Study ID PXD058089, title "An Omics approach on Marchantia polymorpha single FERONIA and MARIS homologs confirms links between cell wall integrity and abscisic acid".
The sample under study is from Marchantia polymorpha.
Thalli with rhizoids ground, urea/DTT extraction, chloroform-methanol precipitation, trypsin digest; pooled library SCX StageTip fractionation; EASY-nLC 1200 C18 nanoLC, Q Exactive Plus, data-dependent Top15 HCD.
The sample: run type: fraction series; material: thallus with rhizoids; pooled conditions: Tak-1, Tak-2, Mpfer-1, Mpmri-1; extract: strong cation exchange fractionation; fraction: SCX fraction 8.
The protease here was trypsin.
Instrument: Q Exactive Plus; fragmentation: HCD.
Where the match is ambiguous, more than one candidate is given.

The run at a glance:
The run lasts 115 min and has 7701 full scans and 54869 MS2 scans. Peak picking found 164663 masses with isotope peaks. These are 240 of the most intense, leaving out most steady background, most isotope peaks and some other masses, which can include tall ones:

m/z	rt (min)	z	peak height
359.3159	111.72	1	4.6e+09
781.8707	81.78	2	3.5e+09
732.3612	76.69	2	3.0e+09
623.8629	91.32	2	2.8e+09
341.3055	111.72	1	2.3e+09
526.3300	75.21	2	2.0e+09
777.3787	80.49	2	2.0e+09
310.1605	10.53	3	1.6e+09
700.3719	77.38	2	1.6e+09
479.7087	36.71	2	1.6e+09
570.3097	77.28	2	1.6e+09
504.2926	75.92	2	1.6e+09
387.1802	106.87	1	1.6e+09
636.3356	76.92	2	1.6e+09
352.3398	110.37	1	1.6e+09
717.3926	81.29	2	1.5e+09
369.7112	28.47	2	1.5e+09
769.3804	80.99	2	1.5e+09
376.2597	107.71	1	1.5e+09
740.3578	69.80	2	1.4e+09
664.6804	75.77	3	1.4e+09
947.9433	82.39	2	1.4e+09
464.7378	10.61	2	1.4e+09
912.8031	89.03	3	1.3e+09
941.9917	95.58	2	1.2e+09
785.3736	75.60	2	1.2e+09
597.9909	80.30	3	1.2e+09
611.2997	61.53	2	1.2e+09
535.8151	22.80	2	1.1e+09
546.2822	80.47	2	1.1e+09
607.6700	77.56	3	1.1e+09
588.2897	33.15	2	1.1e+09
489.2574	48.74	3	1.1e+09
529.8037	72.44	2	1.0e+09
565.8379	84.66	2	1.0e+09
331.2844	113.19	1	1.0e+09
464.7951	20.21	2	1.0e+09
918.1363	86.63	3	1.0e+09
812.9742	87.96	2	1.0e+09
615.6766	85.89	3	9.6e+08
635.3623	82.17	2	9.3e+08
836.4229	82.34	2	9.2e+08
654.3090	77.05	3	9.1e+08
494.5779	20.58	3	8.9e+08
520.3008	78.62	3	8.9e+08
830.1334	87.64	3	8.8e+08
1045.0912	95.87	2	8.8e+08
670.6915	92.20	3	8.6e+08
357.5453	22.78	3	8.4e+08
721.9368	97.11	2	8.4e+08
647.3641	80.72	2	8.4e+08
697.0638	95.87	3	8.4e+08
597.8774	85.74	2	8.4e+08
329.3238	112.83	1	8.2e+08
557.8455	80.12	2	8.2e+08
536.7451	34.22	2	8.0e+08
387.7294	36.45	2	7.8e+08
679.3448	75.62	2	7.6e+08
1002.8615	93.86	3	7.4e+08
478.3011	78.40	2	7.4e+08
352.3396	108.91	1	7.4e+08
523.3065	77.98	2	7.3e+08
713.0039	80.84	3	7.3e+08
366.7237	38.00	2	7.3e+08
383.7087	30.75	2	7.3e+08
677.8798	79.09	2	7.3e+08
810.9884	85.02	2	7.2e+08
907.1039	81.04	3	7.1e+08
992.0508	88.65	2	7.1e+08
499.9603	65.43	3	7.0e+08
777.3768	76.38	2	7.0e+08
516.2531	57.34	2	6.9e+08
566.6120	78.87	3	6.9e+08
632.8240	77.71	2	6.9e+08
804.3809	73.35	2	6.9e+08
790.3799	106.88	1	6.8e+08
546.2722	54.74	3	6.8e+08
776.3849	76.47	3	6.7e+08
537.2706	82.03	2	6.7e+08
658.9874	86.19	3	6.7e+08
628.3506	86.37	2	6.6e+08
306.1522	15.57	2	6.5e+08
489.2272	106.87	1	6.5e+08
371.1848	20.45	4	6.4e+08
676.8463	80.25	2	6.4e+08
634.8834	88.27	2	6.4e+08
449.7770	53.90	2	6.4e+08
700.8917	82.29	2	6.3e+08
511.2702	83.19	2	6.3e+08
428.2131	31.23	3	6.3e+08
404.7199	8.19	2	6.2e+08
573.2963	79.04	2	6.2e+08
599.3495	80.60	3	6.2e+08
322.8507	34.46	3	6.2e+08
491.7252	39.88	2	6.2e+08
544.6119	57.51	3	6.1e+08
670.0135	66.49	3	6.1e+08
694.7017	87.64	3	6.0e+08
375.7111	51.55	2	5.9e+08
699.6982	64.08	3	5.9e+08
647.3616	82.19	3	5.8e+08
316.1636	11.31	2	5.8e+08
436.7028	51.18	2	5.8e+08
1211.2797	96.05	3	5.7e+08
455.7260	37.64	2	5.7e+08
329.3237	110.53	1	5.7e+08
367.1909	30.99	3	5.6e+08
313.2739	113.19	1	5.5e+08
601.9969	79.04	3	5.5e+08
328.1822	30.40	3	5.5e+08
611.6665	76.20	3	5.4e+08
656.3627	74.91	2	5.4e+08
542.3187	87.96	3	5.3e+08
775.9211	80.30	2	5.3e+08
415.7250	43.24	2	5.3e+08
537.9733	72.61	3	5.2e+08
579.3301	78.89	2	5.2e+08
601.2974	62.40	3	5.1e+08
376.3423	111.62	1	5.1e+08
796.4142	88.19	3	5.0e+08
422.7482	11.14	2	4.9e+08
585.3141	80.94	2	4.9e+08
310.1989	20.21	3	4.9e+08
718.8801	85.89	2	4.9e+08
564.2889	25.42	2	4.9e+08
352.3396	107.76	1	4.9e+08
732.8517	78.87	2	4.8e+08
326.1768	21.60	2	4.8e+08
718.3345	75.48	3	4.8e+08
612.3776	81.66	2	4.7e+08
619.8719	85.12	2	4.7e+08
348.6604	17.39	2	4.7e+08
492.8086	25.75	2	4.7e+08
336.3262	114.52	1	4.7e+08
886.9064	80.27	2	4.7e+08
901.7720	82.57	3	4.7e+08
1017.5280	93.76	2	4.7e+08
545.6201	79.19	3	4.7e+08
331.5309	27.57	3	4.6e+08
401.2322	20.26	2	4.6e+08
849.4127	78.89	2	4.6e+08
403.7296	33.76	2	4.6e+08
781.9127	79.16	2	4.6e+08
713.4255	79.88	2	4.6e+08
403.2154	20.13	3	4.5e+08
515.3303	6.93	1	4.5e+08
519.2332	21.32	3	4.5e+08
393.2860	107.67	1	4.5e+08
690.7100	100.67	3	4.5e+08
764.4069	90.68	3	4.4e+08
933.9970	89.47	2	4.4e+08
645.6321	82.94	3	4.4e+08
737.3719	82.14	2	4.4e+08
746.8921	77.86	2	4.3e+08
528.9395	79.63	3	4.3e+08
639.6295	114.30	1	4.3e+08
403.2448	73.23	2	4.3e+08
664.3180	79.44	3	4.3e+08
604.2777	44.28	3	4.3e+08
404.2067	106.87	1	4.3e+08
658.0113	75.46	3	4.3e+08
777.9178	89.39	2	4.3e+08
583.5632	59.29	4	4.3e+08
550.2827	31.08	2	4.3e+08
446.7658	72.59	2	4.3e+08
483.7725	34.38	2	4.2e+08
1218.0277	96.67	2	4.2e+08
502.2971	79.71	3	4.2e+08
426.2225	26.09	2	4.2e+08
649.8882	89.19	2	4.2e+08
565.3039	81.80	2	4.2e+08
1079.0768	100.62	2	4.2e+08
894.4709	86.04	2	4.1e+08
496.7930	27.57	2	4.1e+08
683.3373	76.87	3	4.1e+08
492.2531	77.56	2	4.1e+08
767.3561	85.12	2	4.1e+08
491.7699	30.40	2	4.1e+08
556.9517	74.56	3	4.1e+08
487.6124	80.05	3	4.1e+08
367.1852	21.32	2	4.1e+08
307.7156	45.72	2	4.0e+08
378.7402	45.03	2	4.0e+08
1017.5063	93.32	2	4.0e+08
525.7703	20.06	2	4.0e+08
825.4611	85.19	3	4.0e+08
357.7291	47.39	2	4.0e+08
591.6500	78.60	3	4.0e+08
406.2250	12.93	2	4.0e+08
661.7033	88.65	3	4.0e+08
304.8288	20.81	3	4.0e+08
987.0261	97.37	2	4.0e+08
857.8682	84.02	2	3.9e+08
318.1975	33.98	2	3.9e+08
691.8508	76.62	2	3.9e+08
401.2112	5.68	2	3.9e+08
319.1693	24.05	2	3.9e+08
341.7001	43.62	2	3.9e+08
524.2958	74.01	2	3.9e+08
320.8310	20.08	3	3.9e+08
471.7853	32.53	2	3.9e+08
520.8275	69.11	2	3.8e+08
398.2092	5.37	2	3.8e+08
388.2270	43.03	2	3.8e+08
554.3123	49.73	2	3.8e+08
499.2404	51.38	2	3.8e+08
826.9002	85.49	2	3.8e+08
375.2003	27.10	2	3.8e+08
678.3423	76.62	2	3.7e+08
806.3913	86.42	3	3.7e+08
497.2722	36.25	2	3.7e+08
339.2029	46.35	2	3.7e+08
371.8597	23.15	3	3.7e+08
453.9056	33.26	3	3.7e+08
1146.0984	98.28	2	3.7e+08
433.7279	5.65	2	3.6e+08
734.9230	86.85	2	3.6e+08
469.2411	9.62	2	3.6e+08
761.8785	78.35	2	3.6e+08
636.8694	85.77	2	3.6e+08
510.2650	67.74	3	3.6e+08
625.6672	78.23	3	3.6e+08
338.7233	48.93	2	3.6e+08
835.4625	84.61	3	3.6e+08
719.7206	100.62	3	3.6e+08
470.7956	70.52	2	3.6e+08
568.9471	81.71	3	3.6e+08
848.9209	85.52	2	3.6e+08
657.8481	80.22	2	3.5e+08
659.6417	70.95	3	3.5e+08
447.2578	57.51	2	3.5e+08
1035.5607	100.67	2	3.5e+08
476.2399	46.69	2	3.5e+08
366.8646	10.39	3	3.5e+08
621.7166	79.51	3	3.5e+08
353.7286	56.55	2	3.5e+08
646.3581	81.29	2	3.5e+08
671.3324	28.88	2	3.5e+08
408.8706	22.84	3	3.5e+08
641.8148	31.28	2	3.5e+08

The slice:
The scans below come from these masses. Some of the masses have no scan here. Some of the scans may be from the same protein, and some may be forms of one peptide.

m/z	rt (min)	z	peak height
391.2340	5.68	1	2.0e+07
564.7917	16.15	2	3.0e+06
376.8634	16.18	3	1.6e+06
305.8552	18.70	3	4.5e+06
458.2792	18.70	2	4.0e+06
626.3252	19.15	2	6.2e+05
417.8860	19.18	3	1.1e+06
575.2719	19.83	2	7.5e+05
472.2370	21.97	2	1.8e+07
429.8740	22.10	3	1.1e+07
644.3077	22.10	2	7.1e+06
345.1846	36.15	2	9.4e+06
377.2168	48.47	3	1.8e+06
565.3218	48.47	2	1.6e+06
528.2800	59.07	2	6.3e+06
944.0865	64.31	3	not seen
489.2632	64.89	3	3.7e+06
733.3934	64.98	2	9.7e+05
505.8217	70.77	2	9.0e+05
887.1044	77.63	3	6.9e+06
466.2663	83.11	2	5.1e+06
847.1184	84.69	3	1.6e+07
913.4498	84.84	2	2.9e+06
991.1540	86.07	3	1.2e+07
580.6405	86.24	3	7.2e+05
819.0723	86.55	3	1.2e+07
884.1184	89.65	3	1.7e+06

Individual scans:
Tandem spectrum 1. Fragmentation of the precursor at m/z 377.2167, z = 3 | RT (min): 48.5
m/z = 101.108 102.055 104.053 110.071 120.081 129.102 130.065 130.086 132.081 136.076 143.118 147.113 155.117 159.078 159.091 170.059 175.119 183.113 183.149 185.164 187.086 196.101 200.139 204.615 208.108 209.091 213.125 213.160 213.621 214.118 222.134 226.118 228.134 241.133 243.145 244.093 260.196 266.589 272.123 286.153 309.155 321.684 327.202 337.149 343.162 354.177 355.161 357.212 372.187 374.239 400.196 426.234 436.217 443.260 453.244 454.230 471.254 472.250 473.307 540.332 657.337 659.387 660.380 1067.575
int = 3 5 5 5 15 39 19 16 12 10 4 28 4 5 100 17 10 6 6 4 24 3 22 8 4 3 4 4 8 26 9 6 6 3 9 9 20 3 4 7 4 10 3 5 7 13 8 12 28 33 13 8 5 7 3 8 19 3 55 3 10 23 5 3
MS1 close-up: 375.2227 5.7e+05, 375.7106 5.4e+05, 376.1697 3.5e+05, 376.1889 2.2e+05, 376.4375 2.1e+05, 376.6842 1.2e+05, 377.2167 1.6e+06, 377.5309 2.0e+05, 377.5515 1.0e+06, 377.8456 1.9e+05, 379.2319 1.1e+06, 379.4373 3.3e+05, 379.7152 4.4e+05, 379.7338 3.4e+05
Labelled peaks:
* 147.113 = y1
* 260.196 = y2
* 374.239 = y3
* 473.307 = y4
* 659.387 = y5
* 243.145 = b2
* 372.187 = b3
* 471.254 = b4
* 657.337 = b5
* 129.102 = y1-H2O
* 130.086 = y1-NH3
* 357.212 = y3-NH3
* 321.684 = y5-NH3^2
* 226.118 = b2-NH3
* 354.177 = b3-H2O
* 355.161 = b3-NH3
* 453.244 = b4-H2O
* 454.230 = b4-NH3
* 101.108 = a1
* 443.260 = a4
* 200.139 = int(NI-CO)
* 214.118 = int(VN)
* 228.134 = int(NI)
* 244.093 = int(NE)
* 286.153 = int(VW)
* 327.202 = int(VNI)
* 343.162 = int(NEV)
* 400.196 = int(WVN)
* 102.055 = imm E
* 159.091 = imm W
Top candidate: KNEVWVNIK
Chance of being right: 99%
Other possibilities: none
Source protein: SOUL heme-binding protein (Mp_7g05220, A0AAF6BWC2)

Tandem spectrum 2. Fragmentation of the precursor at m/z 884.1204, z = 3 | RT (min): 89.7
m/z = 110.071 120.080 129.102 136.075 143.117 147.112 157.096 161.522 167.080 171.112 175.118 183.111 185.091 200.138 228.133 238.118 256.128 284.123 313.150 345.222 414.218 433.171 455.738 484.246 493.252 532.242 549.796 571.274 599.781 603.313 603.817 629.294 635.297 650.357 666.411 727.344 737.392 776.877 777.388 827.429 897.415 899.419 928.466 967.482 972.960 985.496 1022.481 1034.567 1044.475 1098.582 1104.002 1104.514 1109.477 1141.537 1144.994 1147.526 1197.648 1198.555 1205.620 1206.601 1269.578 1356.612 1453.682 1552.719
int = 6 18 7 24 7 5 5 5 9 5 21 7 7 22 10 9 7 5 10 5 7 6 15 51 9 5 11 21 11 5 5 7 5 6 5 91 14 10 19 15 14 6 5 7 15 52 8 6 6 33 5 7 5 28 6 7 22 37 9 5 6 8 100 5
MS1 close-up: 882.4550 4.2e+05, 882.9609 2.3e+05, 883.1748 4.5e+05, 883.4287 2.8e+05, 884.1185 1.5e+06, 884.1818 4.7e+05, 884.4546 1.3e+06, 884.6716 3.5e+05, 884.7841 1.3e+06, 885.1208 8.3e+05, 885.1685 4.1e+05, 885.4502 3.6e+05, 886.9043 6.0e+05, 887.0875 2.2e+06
Labelled peaks:
* 175.118 = y1
* 345.222 = y3
* 650.357 = y6
* 737.392 = y7
* 897.415 = y8
* 1044.475 = y9
* 1141.537 = y10
* 571.274 = y10^2
* 1198.555 = y11
* 599.781 = y11^2
* 1269.578 = y12
* 635.297 = y12^2
* 1356.612 = y13
* 1453.682 = y14
* 727.344 = y14^2
* 776.877 = y15^2
* 532.242 = b5
* 629.294 = b6
* 827.429 = b8
* 928.466 = b9
* 985.496 = b10
* 1098.582 = b11
* 1197.648 = b12
* 967.482 = b10-H2O
* 143.117 = int(GI-CO)
* 157.096 = int(SP-CO)
* 167.080 = int(SP-H2O)
* 171.112 = int(GI)
* 185.091 = int(SP)
* 238.118 = int(PSA-H2O)
* 256.128 = int(PSA)
* 313.150 = int(PSAG)
* 433.171 = int(PM[Oxidation]TS)
* 120.080 = imm F
Top candidate: VPM[Oxidation]TSPVVTGIVPSAGPFC[Carbamidomethyl]SSAFAVR
Chance of being right: 98%
Other possibilities: none
Source protein: SOUL heme-binding protein (Mp_7g05220, A0AAF6BWC2)

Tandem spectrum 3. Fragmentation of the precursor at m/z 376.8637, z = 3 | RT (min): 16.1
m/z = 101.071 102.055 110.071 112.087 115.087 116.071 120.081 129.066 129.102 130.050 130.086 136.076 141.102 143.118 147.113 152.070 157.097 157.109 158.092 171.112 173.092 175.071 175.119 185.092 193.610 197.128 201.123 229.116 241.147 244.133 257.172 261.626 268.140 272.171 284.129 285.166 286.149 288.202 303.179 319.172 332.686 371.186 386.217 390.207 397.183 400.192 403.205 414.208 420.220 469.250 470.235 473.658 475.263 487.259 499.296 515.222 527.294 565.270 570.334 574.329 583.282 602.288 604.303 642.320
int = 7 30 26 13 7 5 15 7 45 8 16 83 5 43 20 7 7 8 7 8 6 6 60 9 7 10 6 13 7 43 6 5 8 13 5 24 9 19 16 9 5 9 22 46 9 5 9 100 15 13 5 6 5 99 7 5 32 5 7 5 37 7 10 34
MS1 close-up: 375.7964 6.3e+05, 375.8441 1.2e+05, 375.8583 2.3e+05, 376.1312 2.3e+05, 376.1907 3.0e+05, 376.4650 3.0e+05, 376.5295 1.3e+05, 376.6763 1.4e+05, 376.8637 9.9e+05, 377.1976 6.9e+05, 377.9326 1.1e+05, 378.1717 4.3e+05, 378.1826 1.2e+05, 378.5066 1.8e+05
Labelled peaks:
* 175.119 = y1
* 303.179 = y2
* 390.207 = y3
* 487.259 = y4
* 244.133 = y4^2
* 602.288 = y5
* 285.166 = b2
* 414.208 = b3
* 527.294 = b4
* 642.320 = b5
* 157.109 = y1-H2O
* 158.092 = y1-NH3
* 286.149 = y2-NH3
* 469.250 = y4-H2O
* 470.235 = y4-NH3
* 268.140 = b2-NH3
* 397.183 = b3-NH3
* 257.172 = a2
* 386.217 = a3
* 499.296 = a4
* 371.186 = precursor-NH3^3
* 157.097 = int(PS-CO)
* 185.092 = int(PS)
* 201.123 = int(LD-CO)
* 229.116 = int(LD)
* 101.071 = imm Q
* 102.055 = imm E
* 112.087 = imm R-NH3
Top candidate: RQELDPSQR
Chance of being right: 99%
Other possibilities: none
Source protein: Homeobox domain-containing protein (Mp_1g01010, A0AAF6AK58)

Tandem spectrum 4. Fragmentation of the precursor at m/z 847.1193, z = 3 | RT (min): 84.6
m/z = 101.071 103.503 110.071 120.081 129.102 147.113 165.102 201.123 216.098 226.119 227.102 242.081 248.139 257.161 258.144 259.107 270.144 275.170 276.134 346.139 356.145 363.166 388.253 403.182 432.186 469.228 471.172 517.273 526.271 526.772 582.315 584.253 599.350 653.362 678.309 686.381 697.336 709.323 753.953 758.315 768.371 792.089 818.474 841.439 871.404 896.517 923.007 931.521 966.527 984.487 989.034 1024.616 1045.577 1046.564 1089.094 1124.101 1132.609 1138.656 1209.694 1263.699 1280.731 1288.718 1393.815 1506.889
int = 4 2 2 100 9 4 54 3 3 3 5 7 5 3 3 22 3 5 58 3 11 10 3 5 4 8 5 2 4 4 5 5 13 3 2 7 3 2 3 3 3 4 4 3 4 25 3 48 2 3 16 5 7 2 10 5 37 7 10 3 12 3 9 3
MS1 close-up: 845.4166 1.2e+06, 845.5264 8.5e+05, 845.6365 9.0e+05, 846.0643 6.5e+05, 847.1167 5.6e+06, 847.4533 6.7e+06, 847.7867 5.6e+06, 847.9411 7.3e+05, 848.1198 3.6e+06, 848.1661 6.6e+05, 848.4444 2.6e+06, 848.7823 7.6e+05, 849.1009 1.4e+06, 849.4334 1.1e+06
Labelled peaks:
* 147.113 = y1
* 275.170 = y2
* 388.253 = y3
* 599.350 = y5
* 686.381 = y6
* 896.517 = y8
* 1024.616 = y9
* 1138.656 = y10
* 1209.694 = y11
* 1280.731 = y12
* 1393.815 = y13
* 1506.889 = y14
* 753.953 = y14^2
* 818.474 = y15^2
* 931.521 = y17^2
* 989.034 = y18^2
* 1045.577 = y19^2
* 1089.094 = y20^2
* 1132.609 = y21^2
* 276.134 = b2
* 363.166 = b3
* 678.309 = b6
* 129.102 = y1-H2O
* 257.161 = y2-H2O
* 258.144 = y2-NH3
* 1263.699 = y12-NH3
* 923.007 = y17-NH3^2
* 259.107 = b2-NH3
* 346.139 = b3-NH3
* 432.186 = b4-H2O
* 248.139 = a2
* 841.439 = precursor-NH3^3
* 201.123 = int(SL)
* 216.098 = int(QS)
* 227.102 = int(PE)
* 356.145 = int(PEE)
* 403.182 = int(SSLD)
* 469.228 = int(PEEI)
* 471.172 = int(DPEE)
* 582.315 = int(PEEIL)
* 101.071 = imm Q
* 120.081 = imm F
Top candidate: FQSSLDPEEILAANKPLSPNLQK
Chance of being right: 99%
Other possibilities: none
Source protein: AB hydrolase-1 domain-containing protein (Mp_3g21540, A0AAF6B397)

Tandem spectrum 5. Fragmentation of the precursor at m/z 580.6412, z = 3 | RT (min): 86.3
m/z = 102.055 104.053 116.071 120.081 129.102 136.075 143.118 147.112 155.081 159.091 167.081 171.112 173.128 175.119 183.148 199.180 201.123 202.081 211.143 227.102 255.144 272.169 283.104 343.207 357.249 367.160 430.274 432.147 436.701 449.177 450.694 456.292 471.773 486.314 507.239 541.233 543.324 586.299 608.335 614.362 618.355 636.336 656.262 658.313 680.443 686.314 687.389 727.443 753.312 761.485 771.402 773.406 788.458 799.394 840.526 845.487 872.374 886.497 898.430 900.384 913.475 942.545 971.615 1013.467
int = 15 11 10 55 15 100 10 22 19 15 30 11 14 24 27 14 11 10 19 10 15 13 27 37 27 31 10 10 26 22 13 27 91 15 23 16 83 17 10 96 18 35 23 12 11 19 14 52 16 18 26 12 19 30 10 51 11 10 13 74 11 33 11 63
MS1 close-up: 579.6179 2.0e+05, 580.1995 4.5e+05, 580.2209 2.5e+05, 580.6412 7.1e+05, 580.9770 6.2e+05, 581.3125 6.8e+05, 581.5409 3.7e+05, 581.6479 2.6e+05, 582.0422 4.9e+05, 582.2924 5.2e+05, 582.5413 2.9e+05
Labelled peaks:
* 175.119 = y1
* 272.169 = y2
* 343.207 = y3
* 456.292 = y4
* 543.324 = y5
* 614.362 = y6
* 727.443 = y7
* 840.526 = y8
* 541.233 = b5
* 656.262 = b6
* 753.312 = b7
* 900.384 = b8
* 450.694 = b8^2
* 1013.467 = b9
* 507.239 = b9^2
* 255.144 = y2-NH3
* 120.081 = imm F
Top candidate: DGPRDDPFLLASLAPR
Chance of being right: 99%
Other possibilities: none
Source protein: TATA-binding protein-associated factor BTAF1 (Mp_6g18490, A0AAF6BTF4)
Likely interfering peptide: LPPGDVGYPGGIFNPLK (3+), giving y1 147.112, b2 211.143, y3 357.249, y5 618.355, b7 636.336, b8 799.394, y8 845.487, y9 942.545

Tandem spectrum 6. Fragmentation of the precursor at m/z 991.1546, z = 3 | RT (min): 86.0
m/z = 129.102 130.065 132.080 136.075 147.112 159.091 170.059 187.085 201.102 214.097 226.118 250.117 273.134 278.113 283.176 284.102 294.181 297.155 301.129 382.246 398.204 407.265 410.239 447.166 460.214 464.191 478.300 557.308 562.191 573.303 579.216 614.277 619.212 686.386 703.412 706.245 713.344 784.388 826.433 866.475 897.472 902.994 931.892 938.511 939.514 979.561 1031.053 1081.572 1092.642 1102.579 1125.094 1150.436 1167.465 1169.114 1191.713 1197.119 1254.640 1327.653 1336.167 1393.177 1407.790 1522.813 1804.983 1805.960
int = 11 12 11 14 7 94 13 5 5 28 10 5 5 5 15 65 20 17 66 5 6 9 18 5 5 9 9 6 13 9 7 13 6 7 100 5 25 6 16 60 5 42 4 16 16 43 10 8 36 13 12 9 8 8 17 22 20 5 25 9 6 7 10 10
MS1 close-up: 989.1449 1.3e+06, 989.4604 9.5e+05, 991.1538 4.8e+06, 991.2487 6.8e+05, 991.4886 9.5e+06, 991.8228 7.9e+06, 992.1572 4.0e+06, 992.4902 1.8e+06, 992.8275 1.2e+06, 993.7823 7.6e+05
Labelled peaks:
* 147.112 = y1
* 294.181 = y2
* 407.265 = y3
* 478.300 = y4
* 703.412 = y6
* 866.475 = y7
* 979.561 = y8
* 1092.642 = y9
* 1191.713 = y10
* 1407.790 = y12
* 1522.813 = y13
* 1804.983 = y16
* 902.994 = y16^2
* 938.511 = y17^2
* 1031.053 = y19^2
* 1081.572 = y20^2
* 1125.094 = y21^2
* 1197.119 = y23^2
* 1254.640 = y24^2
* 1336.167 = y25^2
* 1393.177 = y26^2
* 301.129 = b2
* 464.191 = b3
* 579.216 = b4
* 1167.465 = b11
* 129.102 = y1-H2O
* 686.386 = y6-NH3
* 1327.653 = y25-NH3^2
* 284.102 = b2-NH3
* 447.166 = b3-NH3
* 562.191 = b4-NH3
* 619.212 = b5-NH3
* 706.245 = b6-NH3
* 1150.436 = b11-NH3
* 931.892 = b18-NH3^2
* 273.134 = a2
* 226.118 = int(PQ)
* 250.117 = int(NY-CO)
* 278.113 = int(NY)
* 283.176 = int(PGK)
* 297.155 = int(QAP)
* 398.204 = int(PGKD)
* 410.239 = int(PQAI)
* 557.308 = int(PQAIF)
* 614.277 = int(PGKDSE)
* 136.075 = imm Y
* 159.091 = imm W
Top candidate: WNYDGSSTGQAPGKDSEVILYPQAIFK
Chance of being right: 99%
Other possibilities: none
Source protein: Glutamine synthetase (AXG93_961s1390, A0A176VRD6)

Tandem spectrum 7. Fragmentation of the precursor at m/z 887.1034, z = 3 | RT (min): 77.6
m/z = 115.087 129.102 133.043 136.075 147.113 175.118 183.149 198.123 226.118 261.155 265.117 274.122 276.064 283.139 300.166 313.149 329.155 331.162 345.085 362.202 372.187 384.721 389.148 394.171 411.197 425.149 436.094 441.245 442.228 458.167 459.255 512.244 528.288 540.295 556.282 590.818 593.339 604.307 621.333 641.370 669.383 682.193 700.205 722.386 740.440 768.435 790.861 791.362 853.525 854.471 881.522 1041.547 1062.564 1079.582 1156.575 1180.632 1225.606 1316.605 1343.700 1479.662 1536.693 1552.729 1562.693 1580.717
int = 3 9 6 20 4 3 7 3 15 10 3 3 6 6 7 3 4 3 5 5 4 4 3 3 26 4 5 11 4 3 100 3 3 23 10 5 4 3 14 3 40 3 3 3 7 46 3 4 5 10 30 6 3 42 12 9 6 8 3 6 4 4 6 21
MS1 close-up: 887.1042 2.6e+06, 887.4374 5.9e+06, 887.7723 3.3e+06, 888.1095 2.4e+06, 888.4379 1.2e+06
Labelled peaks:
* 147.113 = y1
* 261.155 = y2
* 362.202 = y3
* 459.255 = y4
* 854.471 = y8
* 1079.582 = y10
* 540.295 = y10^2
* 1180.632 = y11
* 590.818 = y11^2
* 1343.700 = y12
* 329.155 = b3
* 556.282 = b5
* 768.435 = b7
* 384.721 = b7^2
* 881.522 = b8
* 1041.547 = b9
* 1156.575 = b10
* 1316.605 = b11
* 1479.662 = b12
* 1580.717 = b13
* 790.861 = b13^2
* 129.102 = y1-H2O
* 441.245 = y4-H2O
* 442.228 = y4-NH3
* 1062.564 = y10-NH3
* 1562.693 = b13-H2O
* 528.288 = a5
* 740.440 = a7
* 853.525 = a8
* 1552.729 = a13
* 198.123 = int(PQ-CO)
* 226.118 = int(PQ)
* 265.117 = int(YT)
* 274.122 = int(IC[Carbamidomethyl])
* 276.064 = int(C[Carbamidomethyl]D)
* 283.139 = int(PQG)
* 313.149 = int(PTN)
* 389.148 = int(IC[Carbamidomethyl]D)
* 411.197 = int(PQGQ)
* 425.149 = int(C[Carbamidomethyl]YT)
* 436.094 = int(C[Carbamidomethyl]DC[Carbamidomethyl])
* 621.333 = int(PQGQPI)
* 133.043 = imm C(cam)
* 136.075 = imm Y
* 791.362 = b13^2 13C
Top candidate: RGDNILVIC[Carbamidomethyl]DC[Carbamidomethyl]YTPQGQPIPTNK
Chance of being right: 99%
Other possibilities: none
Source protein: Glutamine synthetase (AXG93_961s1390, A0A176VRD6)

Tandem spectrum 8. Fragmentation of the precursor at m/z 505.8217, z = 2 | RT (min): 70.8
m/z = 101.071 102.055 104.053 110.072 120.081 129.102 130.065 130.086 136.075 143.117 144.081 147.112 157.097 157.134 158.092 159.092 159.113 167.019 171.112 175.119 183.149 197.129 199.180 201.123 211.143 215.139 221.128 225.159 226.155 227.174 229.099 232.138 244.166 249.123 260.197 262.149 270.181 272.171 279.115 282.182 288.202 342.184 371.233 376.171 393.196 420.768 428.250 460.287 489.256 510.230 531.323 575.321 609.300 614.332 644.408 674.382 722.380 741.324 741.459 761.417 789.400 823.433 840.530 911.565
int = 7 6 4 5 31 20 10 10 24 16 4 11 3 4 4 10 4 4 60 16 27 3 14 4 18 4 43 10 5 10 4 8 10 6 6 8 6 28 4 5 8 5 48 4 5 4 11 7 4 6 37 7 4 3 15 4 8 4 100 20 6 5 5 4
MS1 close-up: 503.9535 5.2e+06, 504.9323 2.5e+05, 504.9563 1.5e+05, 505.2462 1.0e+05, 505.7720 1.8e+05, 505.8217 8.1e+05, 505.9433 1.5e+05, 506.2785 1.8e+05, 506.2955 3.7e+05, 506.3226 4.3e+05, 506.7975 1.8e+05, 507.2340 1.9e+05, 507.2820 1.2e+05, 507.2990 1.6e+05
Labelled peaks:
* 175.119 = y1
* 288.202 = y2
* 460.287 = y4
* 531.323 = y5
* 644.408 = y6
* 741.459 = y7
* 371.233 = y7^2
* 840.530 = y8
* 420.768 = y8^2
* 911.565 = y9
* 171.112 = b2
* 270.181 = b3
* 158.092 = y1-NH3
* 143.117 = a2
* 183.149 = int(PI-CO)
* 197.129 = int(VP)
* 211.143 = int(PI)
* 215.139 = int(TL)
* 282.182 = int(PIA)
Top candidate: VAVPIAATLR
Chance of being right: 99%
Other possibilities: none
Source protein: TATA-binding protein-associated factor BTAF1 (Mp_6g18490, A0AAF6BTF4)

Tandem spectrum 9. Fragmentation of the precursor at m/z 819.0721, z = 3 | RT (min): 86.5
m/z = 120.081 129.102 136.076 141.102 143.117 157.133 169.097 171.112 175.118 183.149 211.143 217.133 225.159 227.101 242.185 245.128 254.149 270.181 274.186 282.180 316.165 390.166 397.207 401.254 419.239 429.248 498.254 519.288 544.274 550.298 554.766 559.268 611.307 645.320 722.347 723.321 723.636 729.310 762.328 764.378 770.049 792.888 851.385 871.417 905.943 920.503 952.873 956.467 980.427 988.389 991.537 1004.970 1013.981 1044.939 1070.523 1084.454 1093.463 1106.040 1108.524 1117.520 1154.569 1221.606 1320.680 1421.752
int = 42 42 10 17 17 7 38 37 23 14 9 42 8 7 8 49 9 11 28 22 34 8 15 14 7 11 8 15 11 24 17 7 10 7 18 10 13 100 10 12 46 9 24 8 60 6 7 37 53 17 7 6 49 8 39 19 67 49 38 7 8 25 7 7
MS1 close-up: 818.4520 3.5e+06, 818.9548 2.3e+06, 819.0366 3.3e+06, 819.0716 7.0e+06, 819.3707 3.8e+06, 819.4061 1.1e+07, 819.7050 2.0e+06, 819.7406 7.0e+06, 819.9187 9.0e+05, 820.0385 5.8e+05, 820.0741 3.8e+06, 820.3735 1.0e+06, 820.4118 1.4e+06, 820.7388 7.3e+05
Labelled peaks:
* 175.118 = y1
* 274.186 = y2
* 550.298 = y4
* 722.347 = y6
* 851.385 = y7
* 980.427 = y8
* 1108.524 = y9
* 554.766 = y9^2
* 1221.606 = y10
* 611.307 = y10^2
* 1320.680 = y11
* 905.943 = y15^2
* 956.467 = y16^2
* 1013.981 = y17^2
* 1070.523 = y18^2
* 1106.040 = y19^2
* 1154.569 = y20^2
* 770.049 = y20^3
* 245.128 = b2
* 316.165 = b3
* 429.248 = b4
* 544.274 = b5
* 645.320 = b6
* 871.417 = b8
* 1004.970 = y17-H2O^2
* 1117.520 = b10-H2O
* 217.133 = a2
* 401.254 = a4
* 141.102 = int(PA-CO)
* 169.097 = int(PA)
* 227.101 = int(PE)
* 242.185 = int(LK)
* 282.180 = int(PAL)
* 390.166 = int(PEY)
* 397.207 = int(PALD)
* 498.254 = int(PALDT)
* 120.081 = imm F
* 136.076 = imm Y
Top candidate: FPALDTPEYTVLKEEGDFEVR
Chance of being right: 99%
Other possibilities: none
Source protein: SOUL heme-binding protein (Mp_7g05220, A0AAF6BWC2)

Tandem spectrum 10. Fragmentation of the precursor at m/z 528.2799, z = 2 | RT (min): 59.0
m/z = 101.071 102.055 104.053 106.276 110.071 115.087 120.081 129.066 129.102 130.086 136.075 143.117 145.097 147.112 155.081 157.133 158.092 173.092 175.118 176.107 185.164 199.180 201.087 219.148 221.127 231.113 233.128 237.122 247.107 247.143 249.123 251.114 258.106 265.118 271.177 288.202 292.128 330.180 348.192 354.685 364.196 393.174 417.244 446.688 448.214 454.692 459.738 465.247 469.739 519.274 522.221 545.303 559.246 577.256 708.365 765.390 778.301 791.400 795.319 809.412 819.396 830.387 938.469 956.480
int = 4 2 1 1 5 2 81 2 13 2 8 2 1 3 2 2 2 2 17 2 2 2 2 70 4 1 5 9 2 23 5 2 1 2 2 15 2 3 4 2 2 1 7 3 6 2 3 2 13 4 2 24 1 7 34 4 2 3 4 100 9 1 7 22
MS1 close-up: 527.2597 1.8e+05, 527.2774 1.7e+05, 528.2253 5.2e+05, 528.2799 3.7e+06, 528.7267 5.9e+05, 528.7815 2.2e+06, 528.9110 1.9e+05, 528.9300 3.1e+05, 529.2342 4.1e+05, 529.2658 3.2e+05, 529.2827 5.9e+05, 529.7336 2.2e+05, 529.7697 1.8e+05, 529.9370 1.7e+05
Labelled peaks:
* 175.118 = y1
* 288.202 = y2
* 417.244 = y3
* 545.303 = y4
* 708.365 = y5
* 354.685 = y5^2
* 809.412 = y6
* 956.480 = y7
* 247.143 = b2
* 348.192 = b3
* 158.092 = y1-NH3
* 271.177 = y2-NH3
* 791.400 = y6-H2O
* 938.469 = y7-H2O
* 469.739 = y7-H2O^2
* 330.180 = b3-H2O
* 219.148 = a2
* 519.274 = precursor-H2O^2
* 221.127 = int(FT-CO)
* 231.113 = int(FT-H2O)
* 237.122 = int(TY-CO)
* 247.107 = int(TY-H2O)
* 249.123 = int(FT)
* 258.106 = int(QE)
* 265.118 = int(TY)
* 292.128 = int(YQ)
* 393.174 = int(TYQ)
* 522.221 = int(TYQE)
* 101.071 = imm Q
* 102.055 = imm E
* 120.081 = imm F
* 136.075 = imm Y
Top candidate: VFTYQELR
Chance of being right: 99%
Other possibilities: none
Source protein: non-specific serine/threonine protein kinase (AXG93_1962s1450, A0A176WDH3)

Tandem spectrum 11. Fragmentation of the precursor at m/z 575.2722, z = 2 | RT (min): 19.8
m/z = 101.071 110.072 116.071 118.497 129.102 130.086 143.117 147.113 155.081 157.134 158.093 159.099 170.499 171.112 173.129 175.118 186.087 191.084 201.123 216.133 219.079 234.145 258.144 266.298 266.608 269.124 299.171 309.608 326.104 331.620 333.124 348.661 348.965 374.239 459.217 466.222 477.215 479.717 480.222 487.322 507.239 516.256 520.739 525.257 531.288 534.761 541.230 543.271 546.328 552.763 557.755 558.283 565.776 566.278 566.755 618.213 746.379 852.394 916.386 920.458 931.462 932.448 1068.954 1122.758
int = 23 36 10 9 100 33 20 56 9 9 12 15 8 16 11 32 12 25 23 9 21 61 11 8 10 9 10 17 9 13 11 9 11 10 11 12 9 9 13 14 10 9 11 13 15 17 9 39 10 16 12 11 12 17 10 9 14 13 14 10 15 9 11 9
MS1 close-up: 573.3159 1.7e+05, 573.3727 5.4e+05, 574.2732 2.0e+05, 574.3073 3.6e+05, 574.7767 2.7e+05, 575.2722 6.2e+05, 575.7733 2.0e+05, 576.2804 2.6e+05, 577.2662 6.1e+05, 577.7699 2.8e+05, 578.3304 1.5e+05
Labelled peaks:
* 147.113 = y1
* 234.145 = y2
* 746.379 = y6
* 931.462 = y8
* 219.079 = b2
* 333.124 = b3
* 916.386 = b8
* 129.102 = y1-H2O
* 130.086 = y1-NH3
* 216.133 = y2-H2O
* 155.081 = b2-CH4SO
* 269.124 = b3-CH4SO
* 852.394 = b8-CH4SO
* 191.084 = a2
* 543.271 = precursor-CH4SO^2
* 566.755 = precursor-NH3^2
* 110.072 = imm H
Top candidate: M[Oxidation]ANAHEFVSK
Chance of being right: 75%
Other possibilities: none of these (prob. 25%)
Source protein: ABC transporter B family member 25 (AXG93_3661s1460, A0A176VJR3), if the peptide is right

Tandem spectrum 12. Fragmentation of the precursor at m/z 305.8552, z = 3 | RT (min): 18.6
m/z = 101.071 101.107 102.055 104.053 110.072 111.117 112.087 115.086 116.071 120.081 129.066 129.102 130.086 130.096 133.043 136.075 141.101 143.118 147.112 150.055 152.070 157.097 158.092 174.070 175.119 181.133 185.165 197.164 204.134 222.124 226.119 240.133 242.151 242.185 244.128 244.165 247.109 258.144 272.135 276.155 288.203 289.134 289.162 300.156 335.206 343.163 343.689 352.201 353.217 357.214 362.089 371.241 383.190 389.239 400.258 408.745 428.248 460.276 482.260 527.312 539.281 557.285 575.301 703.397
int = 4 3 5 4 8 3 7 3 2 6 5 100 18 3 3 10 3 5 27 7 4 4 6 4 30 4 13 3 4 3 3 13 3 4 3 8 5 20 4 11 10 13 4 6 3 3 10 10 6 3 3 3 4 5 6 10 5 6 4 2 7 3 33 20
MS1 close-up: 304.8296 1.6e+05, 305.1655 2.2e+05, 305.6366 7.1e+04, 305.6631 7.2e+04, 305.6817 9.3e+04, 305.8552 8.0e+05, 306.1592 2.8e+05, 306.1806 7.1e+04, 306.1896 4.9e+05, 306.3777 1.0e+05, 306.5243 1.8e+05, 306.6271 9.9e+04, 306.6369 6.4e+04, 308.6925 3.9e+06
Labelled peaks:
* 147.112 = y1
* 276.155 = y2
* 389.239 = y3
* 460.276 = y4
* 575.301 = y5
* 703.397 = y6
* 352.201 = y6^2
* 408.745 = y7^2
* 527.312 = b5
* 129.102 = y1-H2O
* 130.086 = y1-NH3
* 258.144 = y2-H2O
* 343.689 = y6-NH3^2
* 185.165 = a2
* 300.156 = int(DAI)
* 357.214 = int(IKD)
* 428.248 = int(IKDA)
* 101.107 = imm K
* 102.055 = imm E
Top candidate: VIKDAIEK
Chance of being right: 99%
Other possibilities: none
Source protein: Glutamine synthetase (AXG93_961s1390, A0A176VRD6)

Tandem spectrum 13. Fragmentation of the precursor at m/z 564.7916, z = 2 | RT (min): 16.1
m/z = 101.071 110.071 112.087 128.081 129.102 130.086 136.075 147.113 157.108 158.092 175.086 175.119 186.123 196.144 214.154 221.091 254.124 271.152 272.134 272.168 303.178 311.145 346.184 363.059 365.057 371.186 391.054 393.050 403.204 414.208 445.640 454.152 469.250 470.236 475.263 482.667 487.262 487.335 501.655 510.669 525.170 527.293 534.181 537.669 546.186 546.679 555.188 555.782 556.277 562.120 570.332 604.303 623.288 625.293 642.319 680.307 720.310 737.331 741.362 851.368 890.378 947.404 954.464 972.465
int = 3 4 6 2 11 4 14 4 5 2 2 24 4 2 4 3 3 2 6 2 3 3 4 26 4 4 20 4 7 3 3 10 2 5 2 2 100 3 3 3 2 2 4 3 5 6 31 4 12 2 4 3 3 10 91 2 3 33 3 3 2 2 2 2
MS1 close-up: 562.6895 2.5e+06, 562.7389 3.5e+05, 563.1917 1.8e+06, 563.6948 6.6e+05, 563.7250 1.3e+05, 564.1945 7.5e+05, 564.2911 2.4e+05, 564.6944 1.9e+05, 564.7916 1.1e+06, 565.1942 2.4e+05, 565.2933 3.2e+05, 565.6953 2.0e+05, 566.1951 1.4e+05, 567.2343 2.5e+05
The same neutral mass as scan 3, in a different charge state and at about the same time. Recurring here: scan 3's b3, b4, b5, y1, y2 and y4.
Labelled peaks:
* 175.119 = y1
* 303.178 = y2
* 487.262 = y4
* 972.465 = y8
* 414.208 = b3
* 527.293 = b4
* 642.319 = b5
* 954.464 = b8
* 157.108 = y1-H2O
* 158.092 = y1-NH3
* 469.250 = y4-H2O
* 470.236 = y4-NH3
* 625.293 = b5-NH3
* 555.782 = precursor-H2O^2
* 556.277 = precursor-NH3^2
* 101.071 = imm Q
* 112.087 = imm R-NH3
Top candidate: RQELDPSQR
Chance of being right: 99%
Other possibilities: none
Source protein: Homeobox domain-containing protein (Mp_1g01010, A0AAF6AK58)

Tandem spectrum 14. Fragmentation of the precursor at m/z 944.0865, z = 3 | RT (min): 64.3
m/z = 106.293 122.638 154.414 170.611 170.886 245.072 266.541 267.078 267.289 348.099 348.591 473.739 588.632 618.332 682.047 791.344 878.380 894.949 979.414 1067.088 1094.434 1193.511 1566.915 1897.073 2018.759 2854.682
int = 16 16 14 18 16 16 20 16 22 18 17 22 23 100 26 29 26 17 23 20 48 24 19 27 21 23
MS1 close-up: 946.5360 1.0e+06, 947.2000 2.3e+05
Labelled peaks:
* 791.344 = y6
* 878.380 = y7
* 979.414 = y8
* 1094.434 = y9
* 1193.511 = y10
* 618.332 = b5
Top candidate: RAYVQPNSSQNDEFVDTSDNNWSR at M+1
Chance of being right: 85%
Other possibilities: none of these (prob. 15%)
Source protein: Uncharacterized protein (AXG93_115s1320, A0A176W7J3)

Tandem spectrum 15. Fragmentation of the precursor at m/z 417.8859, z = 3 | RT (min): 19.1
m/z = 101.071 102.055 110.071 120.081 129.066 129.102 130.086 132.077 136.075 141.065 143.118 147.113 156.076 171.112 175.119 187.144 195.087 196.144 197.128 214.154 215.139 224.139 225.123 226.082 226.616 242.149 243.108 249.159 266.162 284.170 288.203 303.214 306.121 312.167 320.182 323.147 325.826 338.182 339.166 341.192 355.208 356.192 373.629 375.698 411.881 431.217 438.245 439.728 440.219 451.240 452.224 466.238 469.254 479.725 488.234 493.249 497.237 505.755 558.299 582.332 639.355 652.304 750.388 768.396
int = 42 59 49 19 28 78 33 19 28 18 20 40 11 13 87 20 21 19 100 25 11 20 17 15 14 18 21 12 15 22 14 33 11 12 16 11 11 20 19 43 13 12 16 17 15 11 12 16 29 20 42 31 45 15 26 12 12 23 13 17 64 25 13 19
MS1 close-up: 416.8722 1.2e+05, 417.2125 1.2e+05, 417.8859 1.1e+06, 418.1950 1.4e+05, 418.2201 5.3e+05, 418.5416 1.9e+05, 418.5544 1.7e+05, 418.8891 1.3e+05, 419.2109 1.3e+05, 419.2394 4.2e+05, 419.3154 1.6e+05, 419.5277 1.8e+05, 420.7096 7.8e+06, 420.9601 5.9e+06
Labelled peaks:
* 147.113 = y1
* 284.170 = y2
* 341.192 = y3
* 469.254 = y4
* 582.332 = y5
* 639.355 = y6
* 320.182 = y6^2
* 768.396 = y7
* 505.755 = y9^2
* 242.149 = b2
* 356.192 = b3
* 129.102 = y1-H2O
* 130.086 = y1-NH3
* 266.162 = y2-H2O
* 451.240 = y4-H2O
* 452.224 = y4-NH3
* 226.616 = y4-NH3^2
* 750.388 = y7-H2O
* 375.698 = y7-H2O^2
* 439.728 = y8-H2O^2
* 440.219 = y8-NH3^2
* 497.237 = y9-NH3^2
* 224.139 = b2-H2O
* 225.123 = b2-NH3
* 338.182 = b3-H2O
* 339.166 = b3-NH3
* 466.238 = b4-H2O
* 652.304 = b6-H2O
* 101.071 = a1
* 214.154 = a2
* 411.881 = precursor-H2O^3
* 143.118 = int(GL-CO)
* 171.112 = int(GL)
* 195.087 = int(GH)
* 243.108 = int(NQ)
* 323.147 = int(QGH)
* 102.055 = imm E
* 110.071 = imm H
Top candidate: QLNQEGLQGHK
Chance of being right: 99%
Other possibilities: none
Source protein: non-specific serine/threonine protein kinase (AXG93_1962s1450, A0A176WDH3)

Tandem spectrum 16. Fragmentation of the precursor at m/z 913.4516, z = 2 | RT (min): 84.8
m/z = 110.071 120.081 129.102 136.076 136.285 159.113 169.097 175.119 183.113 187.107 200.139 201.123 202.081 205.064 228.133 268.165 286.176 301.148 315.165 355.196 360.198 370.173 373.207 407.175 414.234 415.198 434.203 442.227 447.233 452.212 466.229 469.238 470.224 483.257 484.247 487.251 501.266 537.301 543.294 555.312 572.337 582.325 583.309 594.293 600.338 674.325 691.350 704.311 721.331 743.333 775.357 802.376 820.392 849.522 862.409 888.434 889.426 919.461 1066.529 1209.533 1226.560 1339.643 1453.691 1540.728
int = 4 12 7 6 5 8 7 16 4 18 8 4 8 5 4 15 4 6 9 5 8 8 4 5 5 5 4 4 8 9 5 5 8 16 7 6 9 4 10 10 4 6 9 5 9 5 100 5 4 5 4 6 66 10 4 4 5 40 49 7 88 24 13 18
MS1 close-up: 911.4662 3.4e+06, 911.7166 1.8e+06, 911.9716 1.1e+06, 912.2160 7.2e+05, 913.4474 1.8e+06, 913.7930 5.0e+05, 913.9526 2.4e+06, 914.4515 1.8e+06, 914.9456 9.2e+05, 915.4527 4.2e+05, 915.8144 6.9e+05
Labelled peaks:
* 175.119 = y1
* 360.198 = y3
* 447.233 = y4
* 594.293 = y5
* 691.350 = y6
* 820.392 = y7
* 919.461 = y8
* 1066.529 = y9
* 1226.560 = y10
* 1339.643 = y11
* 1453.691 = y12
* 1540.728 = y13
* 187.107 = b2
* 286.176 = b3
* 373.207 = b4
* 487.251 = b5
* 600.338 = b6
* 674.325 = y6-NH3
* 802.376 = y7-H2O
* 1209.533 = y10-NH3
* 169.097 = b2-H2O
* 268.165 = b3-H2O
* 355.196 = b4-H2O
* 469.238 = b5-H2O
* 470.224 = b5-NH3
* 582.325 = b6-H2O
* 583.309 = b6-NH3
* 743.333 = b7-NH3
* 889.426 = b8-H2O
* 159.113 = a2
* 572.337 = a6
* 200.139 = int(NL-CO)
* 202.081 = int(SN)
* 228.133 = int(NL)
* 301.148 = int(VSN)
* 315.165 = int(SNL)
* 407.175 = int(C[Carbamidomethyl]FV)
* 414.234 = int(VSNL)
* 120.081 = imm F
Top candidate: VSVSNLC[Carbamidomethyl]FVEPFSGQR
Chance of being right: 99%
Other possibilities: none
Source protein: Uncharacterized protein (AXG93_115s1320, A0A176W7J3)

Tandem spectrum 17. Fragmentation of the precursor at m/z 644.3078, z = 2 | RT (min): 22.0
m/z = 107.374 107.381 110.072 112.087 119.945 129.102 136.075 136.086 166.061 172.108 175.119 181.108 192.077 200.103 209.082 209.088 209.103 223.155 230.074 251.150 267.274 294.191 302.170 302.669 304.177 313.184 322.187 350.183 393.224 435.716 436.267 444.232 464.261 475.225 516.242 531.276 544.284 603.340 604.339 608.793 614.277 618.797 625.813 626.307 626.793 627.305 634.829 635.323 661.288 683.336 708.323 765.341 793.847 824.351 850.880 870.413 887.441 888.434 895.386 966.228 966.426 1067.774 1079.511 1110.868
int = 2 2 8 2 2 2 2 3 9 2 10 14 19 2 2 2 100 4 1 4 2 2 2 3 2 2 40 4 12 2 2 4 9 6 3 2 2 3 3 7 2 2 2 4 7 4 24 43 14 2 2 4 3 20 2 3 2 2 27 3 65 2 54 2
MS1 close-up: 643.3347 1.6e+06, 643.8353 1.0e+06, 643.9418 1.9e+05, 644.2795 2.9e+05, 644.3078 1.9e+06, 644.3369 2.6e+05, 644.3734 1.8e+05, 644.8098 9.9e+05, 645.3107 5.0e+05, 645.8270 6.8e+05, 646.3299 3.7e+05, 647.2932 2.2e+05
Labelled peaks:
* 175.119 = y1
* 475.225 = y4
* 661.288 = y6
* 824.351 = y7
* 895.386 = y8
* 966.426 = y9
* 1079.511 = y10
* 608.793 = y11^2
* 209.103 = b2
* 322.187 = b3
* 393.224 = b4
* 464.261 = b5
* 870.413 = b9
* 304.177 = b3-H2O
* 181.108 = a2
* 294.191 = a3
* 436.267 = a5
* 223.155 = int(HI-CO)
* 251.150 = int(HI)
* 110.072 = imm H
* 112.087 = imm R-NH3
* 136.075 = imm Y
Top candidate: AHIAAYGEGNER
Chance of being right: 99%
Other possibilities: none
Source protein: Glutamine synthetase (AXG93_961s1390, A0A176VRD6)

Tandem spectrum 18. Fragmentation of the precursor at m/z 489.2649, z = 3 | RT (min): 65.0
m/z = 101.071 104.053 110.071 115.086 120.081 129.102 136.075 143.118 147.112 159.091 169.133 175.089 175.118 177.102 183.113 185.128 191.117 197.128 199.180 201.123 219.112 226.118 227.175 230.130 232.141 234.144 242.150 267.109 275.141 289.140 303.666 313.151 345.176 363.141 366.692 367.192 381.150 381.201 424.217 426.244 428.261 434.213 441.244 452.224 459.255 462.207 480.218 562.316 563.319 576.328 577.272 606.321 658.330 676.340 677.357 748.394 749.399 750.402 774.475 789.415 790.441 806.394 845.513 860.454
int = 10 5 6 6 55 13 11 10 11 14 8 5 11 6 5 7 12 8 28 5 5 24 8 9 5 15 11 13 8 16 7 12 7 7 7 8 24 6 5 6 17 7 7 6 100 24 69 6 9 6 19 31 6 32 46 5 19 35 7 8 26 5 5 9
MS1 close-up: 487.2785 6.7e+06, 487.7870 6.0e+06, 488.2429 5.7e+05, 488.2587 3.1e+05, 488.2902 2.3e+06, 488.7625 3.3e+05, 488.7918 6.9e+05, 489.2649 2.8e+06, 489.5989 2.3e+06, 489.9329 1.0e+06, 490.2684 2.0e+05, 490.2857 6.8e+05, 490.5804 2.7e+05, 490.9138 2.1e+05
Labelled peaks:
* 147.112 = y1
* 234.144 = y2
* 459.255 = y4
* 230.130 = y4^2
* 606.321 = y5
* 303.666 = y5^2
* 677.357 = y6
* 790.441 = y7
* 267.109 = b2
* 381.150 = b3
* 480.218 = b4
* 577.272 = b5
* 289.140 = b5^2
* 676.340 = b6
* 789.415 = b7
* 860.454 = b8
* 129.102 = y1-H2O
* 345.176 = y3-NH3
* 441.244 = y4-H2O
* 363.141 = b3-H2O
* 462.207 = b4-H2O
* 658.330 = b6-H2O
* 452.224 = a4
* 169.133 = int(VP-CO)
* 185.128 = int(LA)
* 191.117 = int(AF-CO)
* 197.128 = int(VP)
* 219.112 = int(AF)
* 226.118 = int(PQ)
* 313.151 = int(PQS)
* 101.071 = imm Q
* 110.071 = imm H
* 120.081 = imm F
Top candidate: EHNVPVLAFPQSK
Chance of being right: 99%
Other possibilities: none
Source protein: phosphoribosylglycinamide formyltransferase 1 (Mp_5g18320, A0AAF6BJP6)

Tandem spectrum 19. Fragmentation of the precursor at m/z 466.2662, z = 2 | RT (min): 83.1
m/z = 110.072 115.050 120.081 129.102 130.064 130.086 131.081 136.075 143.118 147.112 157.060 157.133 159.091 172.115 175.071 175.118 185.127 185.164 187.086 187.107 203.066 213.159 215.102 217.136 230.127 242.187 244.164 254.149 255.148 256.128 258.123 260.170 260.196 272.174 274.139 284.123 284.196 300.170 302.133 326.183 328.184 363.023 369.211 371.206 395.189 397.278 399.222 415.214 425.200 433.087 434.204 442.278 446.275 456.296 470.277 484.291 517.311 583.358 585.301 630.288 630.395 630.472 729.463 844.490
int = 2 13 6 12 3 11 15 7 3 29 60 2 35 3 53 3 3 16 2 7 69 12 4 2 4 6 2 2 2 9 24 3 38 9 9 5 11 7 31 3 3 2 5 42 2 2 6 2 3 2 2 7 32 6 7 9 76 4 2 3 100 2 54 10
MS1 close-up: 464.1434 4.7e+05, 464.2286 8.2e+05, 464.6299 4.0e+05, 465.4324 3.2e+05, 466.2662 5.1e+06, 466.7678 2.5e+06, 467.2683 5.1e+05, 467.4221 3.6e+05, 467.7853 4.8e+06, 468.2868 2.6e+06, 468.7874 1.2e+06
Labelled peaks:
* 147.112 = y1
* 260.196 = y2
* 446.275 = y3
* 517.311 = y4
* 630.395 = y5
* 729.463 = y6
* 844.490 = y7
* 203.066 = b2
* 302.133 = b3
* 415.214 = b4
* 129.102 = y1-H2O
* 130.086 = y1-NH3
* 242.187 = y2-H2O
* 284.123 = b3-H2O
* 175.071 = a2
* 274.139 = a3
* 157.133 = int(LA-CO)
* 185.127 = int(LA)
* 185.164 = int(VL-CO)
* 187.107 = int(DV-CO)
* 213.159 = int(VL)
* 215.102 = int(DV)
* 230.127 = int(AW-CO)
* 258.123 = int(AW)
* 272.174 = int(WL-CO)
* 284.196 = int(VLA)
* 300.170 = int(WL)
* 328.184 = int(DVL)
* 371.206 = int(LAW)
* 399.222 = int(DVLA)
* 470.277 = int(VLAW)
* 484.291 = int(LAWL)
* 159.091 = imm W
Top candidate: SDVLAWLK
Chance of being right: 99%
Other possibilities: none
Source protein: Homeobox domain-containing protein (Mp_1g01010, A0AAF6AK58)

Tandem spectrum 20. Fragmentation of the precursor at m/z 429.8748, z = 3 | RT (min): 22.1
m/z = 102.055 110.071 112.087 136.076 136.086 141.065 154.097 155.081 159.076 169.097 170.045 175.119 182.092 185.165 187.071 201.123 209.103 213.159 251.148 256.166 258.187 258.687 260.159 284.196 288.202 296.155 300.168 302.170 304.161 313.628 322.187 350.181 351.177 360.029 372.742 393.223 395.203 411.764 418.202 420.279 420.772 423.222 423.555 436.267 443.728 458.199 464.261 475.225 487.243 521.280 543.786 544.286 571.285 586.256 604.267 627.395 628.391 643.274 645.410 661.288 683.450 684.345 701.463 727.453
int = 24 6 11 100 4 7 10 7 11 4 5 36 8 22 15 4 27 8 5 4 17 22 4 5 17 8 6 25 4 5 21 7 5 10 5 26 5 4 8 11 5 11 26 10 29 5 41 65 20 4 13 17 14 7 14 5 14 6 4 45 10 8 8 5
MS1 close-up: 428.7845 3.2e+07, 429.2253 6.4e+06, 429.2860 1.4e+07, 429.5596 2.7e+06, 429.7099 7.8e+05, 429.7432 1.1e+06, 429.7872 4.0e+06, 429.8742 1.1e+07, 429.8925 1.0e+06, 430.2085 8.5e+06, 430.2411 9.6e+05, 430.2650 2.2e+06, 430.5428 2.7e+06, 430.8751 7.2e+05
Same neutral mass as scan 17, at another charge and at about the same time. Shared peaks include scan 17's b2, b3, b4, b5, y1, y4 and y6.
Labelled peaks:
* 175.119 = y1
* 304.161 = y2
* 418.202 = y3
* 475.225 = y4
* 604.267 = y5
* 661.288 = y6
* 209.103 = b2
* 322.187 = b3
* 393.223 = b4
* 464.261 = b5
* 684.345 = b7
* 458.199 = y4-NH3
* 586.256 = y5-H2O
* 643.274 = y6-H2O
* 436.267 = a5
* 159.076 = int(GE-CO)
* 187.071 = int(GE)
* 251.148 = int(HI)
* 256.166 = int(IAA)
* 102.055 = imm E
* 110.071 = imm H
* 112.087 = imm R-NH3
* 136.076 = imm Y
Top candidate: AHIAAYGEGNER
Chance of being right: 99%
Other possibilities: none
Source protein: Glutamine synthetase (AXG93_961s1390, A0A176VRD6)

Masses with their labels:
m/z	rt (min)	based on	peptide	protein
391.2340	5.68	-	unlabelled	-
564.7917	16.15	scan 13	RQELDPSQR	Homeobox domain-containing protein (A0AAF6AK58)
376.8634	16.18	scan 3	RQELDPSQR	Homeobox domain-containing protein (A0AAF6AK58)
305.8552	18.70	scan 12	VIKDAIEK	Glutamine synthetase (A0A176VRD6)
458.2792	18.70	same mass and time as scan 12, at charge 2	VIKDAIEK	Glutamine synthetase (A0A176VRD6)
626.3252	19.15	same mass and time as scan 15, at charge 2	QLNQEGLQGHK	non-specific serine/threonine protein kinase (A0A176WDH3)
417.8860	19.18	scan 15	QLNQEGLQGHK	non-specific serine/threonine protein kinase (A0A176WDH3)
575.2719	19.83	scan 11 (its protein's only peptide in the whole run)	M[Oxidation]ANAHEFVSK (uncertain)	ABC transporter B family member 25 (A0A176VJR3), if the peptide is right (rests on one peptide)
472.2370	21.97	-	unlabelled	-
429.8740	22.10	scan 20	AHIAAYGEGNER	Glutamine synthetase (A0A176VRD6)
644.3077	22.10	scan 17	AHIAAYGEGNER	Glutamine synthetase (A0A176VRD6)
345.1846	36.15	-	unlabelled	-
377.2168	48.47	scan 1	KNEVWVNIK	SOUL heme-binding protein (A0AAF6BWC2)
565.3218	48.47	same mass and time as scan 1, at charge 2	KNEVWVNIK	SOUL heme-binding protein (A0AAF6BWC2)
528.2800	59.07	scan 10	VFTYQELR	non-specific serine/threonine protein kinase (A0A176WDH3)
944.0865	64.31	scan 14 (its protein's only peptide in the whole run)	RAYVQPNSSQNDEFVDTSDNNWSR at M+1	Uncharacterized protein (A0A176W7J3) (rests on one peptide)
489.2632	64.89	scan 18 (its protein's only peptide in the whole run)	EHNVPVLAFPQSK	phosphoribosylglycinamide formyltransferase 1 (A0AAF6BJP6) (rests on one peptide)
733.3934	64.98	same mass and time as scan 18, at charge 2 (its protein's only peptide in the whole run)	EHNVPVLAFPQSK	phosphoribosylglycinamide formyltransferase 1 (A0AAF6BJP6) (rests on one peptide)
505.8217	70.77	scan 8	VAVPIAATLR	TATA-binding protein-associated factor BTAF1 (A0AAF6BTF4)
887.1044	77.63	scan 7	RGDNILVIC[Carbamidomethyl]DC[Carbamidomethyl]YTPQGQPIPTNK	Glutamine synthetase (A0A176VRD6)
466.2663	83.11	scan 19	SDVLAWLK	Homeobox domain-containing protein (A0AAF6AK58)
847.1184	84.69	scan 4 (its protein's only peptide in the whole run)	FQSSLDPEEILAANKPLSPNLQK	AB hydrolase-1 domain-containing protein (A0AAF6B397) (rests on one peptide)
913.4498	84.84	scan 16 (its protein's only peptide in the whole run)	VSVSNLC[Carbamidomethyl]FVEPFSGQR	Uncharacterized protein (A0A176W7J3) (rests on one peptide)
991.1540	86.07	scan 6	WNYDGSSTGQAPGKDSEVILYPQAIFK	Glutamine synthetase (A0A176VRD6)
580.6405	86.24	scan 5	DGPRDDPFLLASLAPR	TATA-binding protein-associated factor BTAF1 (A0AAF6BTF4)
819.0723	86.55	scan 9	FPALDTPEYTVLKEEGDFEVR	SOUL heme-binding protein (A0AAF6BWC2)
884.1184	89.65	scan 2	VPM[Oxidation]TSPVVTGIVPSAGPFC[Carbamidomethyl]SSAFAVR	SOUL heme-binding protein (A0AAF6BWC2)

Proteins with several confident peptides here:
- Scans 1, 2 and 9: 3 peptides of SOUL heme-binding protein (Mp_7g05220, A0AAF6BWC2). These scans cover residues 29-49, 91-116 and 205-213 of its 224 residues.
- Scans 3, 13 and 19: 2 peptides of Homeobox domain-containing protein (Mp_1g01010, A0AAF6AK58). These scans cover residues 240-247 and 357-365 of its 370 residues.
- Scans 5 and 8: 2 peptides of TATA-binding protein-associated factor BTAF1 (Mp_6g18490, A0AAF6BTF4). These scans cover residues 722-737 and 1480-1489 of its 2094 residues.
- Scans 6, 7, 12, 17 and 20: 4 peptides of Glutamine synthetase (AXG93_961s1390, A0A176VRD6). These scans cover residues 67-93, 98-120, 279-286 and 293-304 of its 380 residues.
- Scans 10 and 15: 2 peptides of non-specific serine/threonine protein kinase (AXG93_1962s1450, A0A176WDH3). These scans cover residues 78-85 and 130-140 of its 447 residues.
- Scans 14 and 16: 2 peptides of Uncharacterized protein (AXG93_115s1320, A0A176W7J3). These scans cover residues 218-257 of its 391 residues.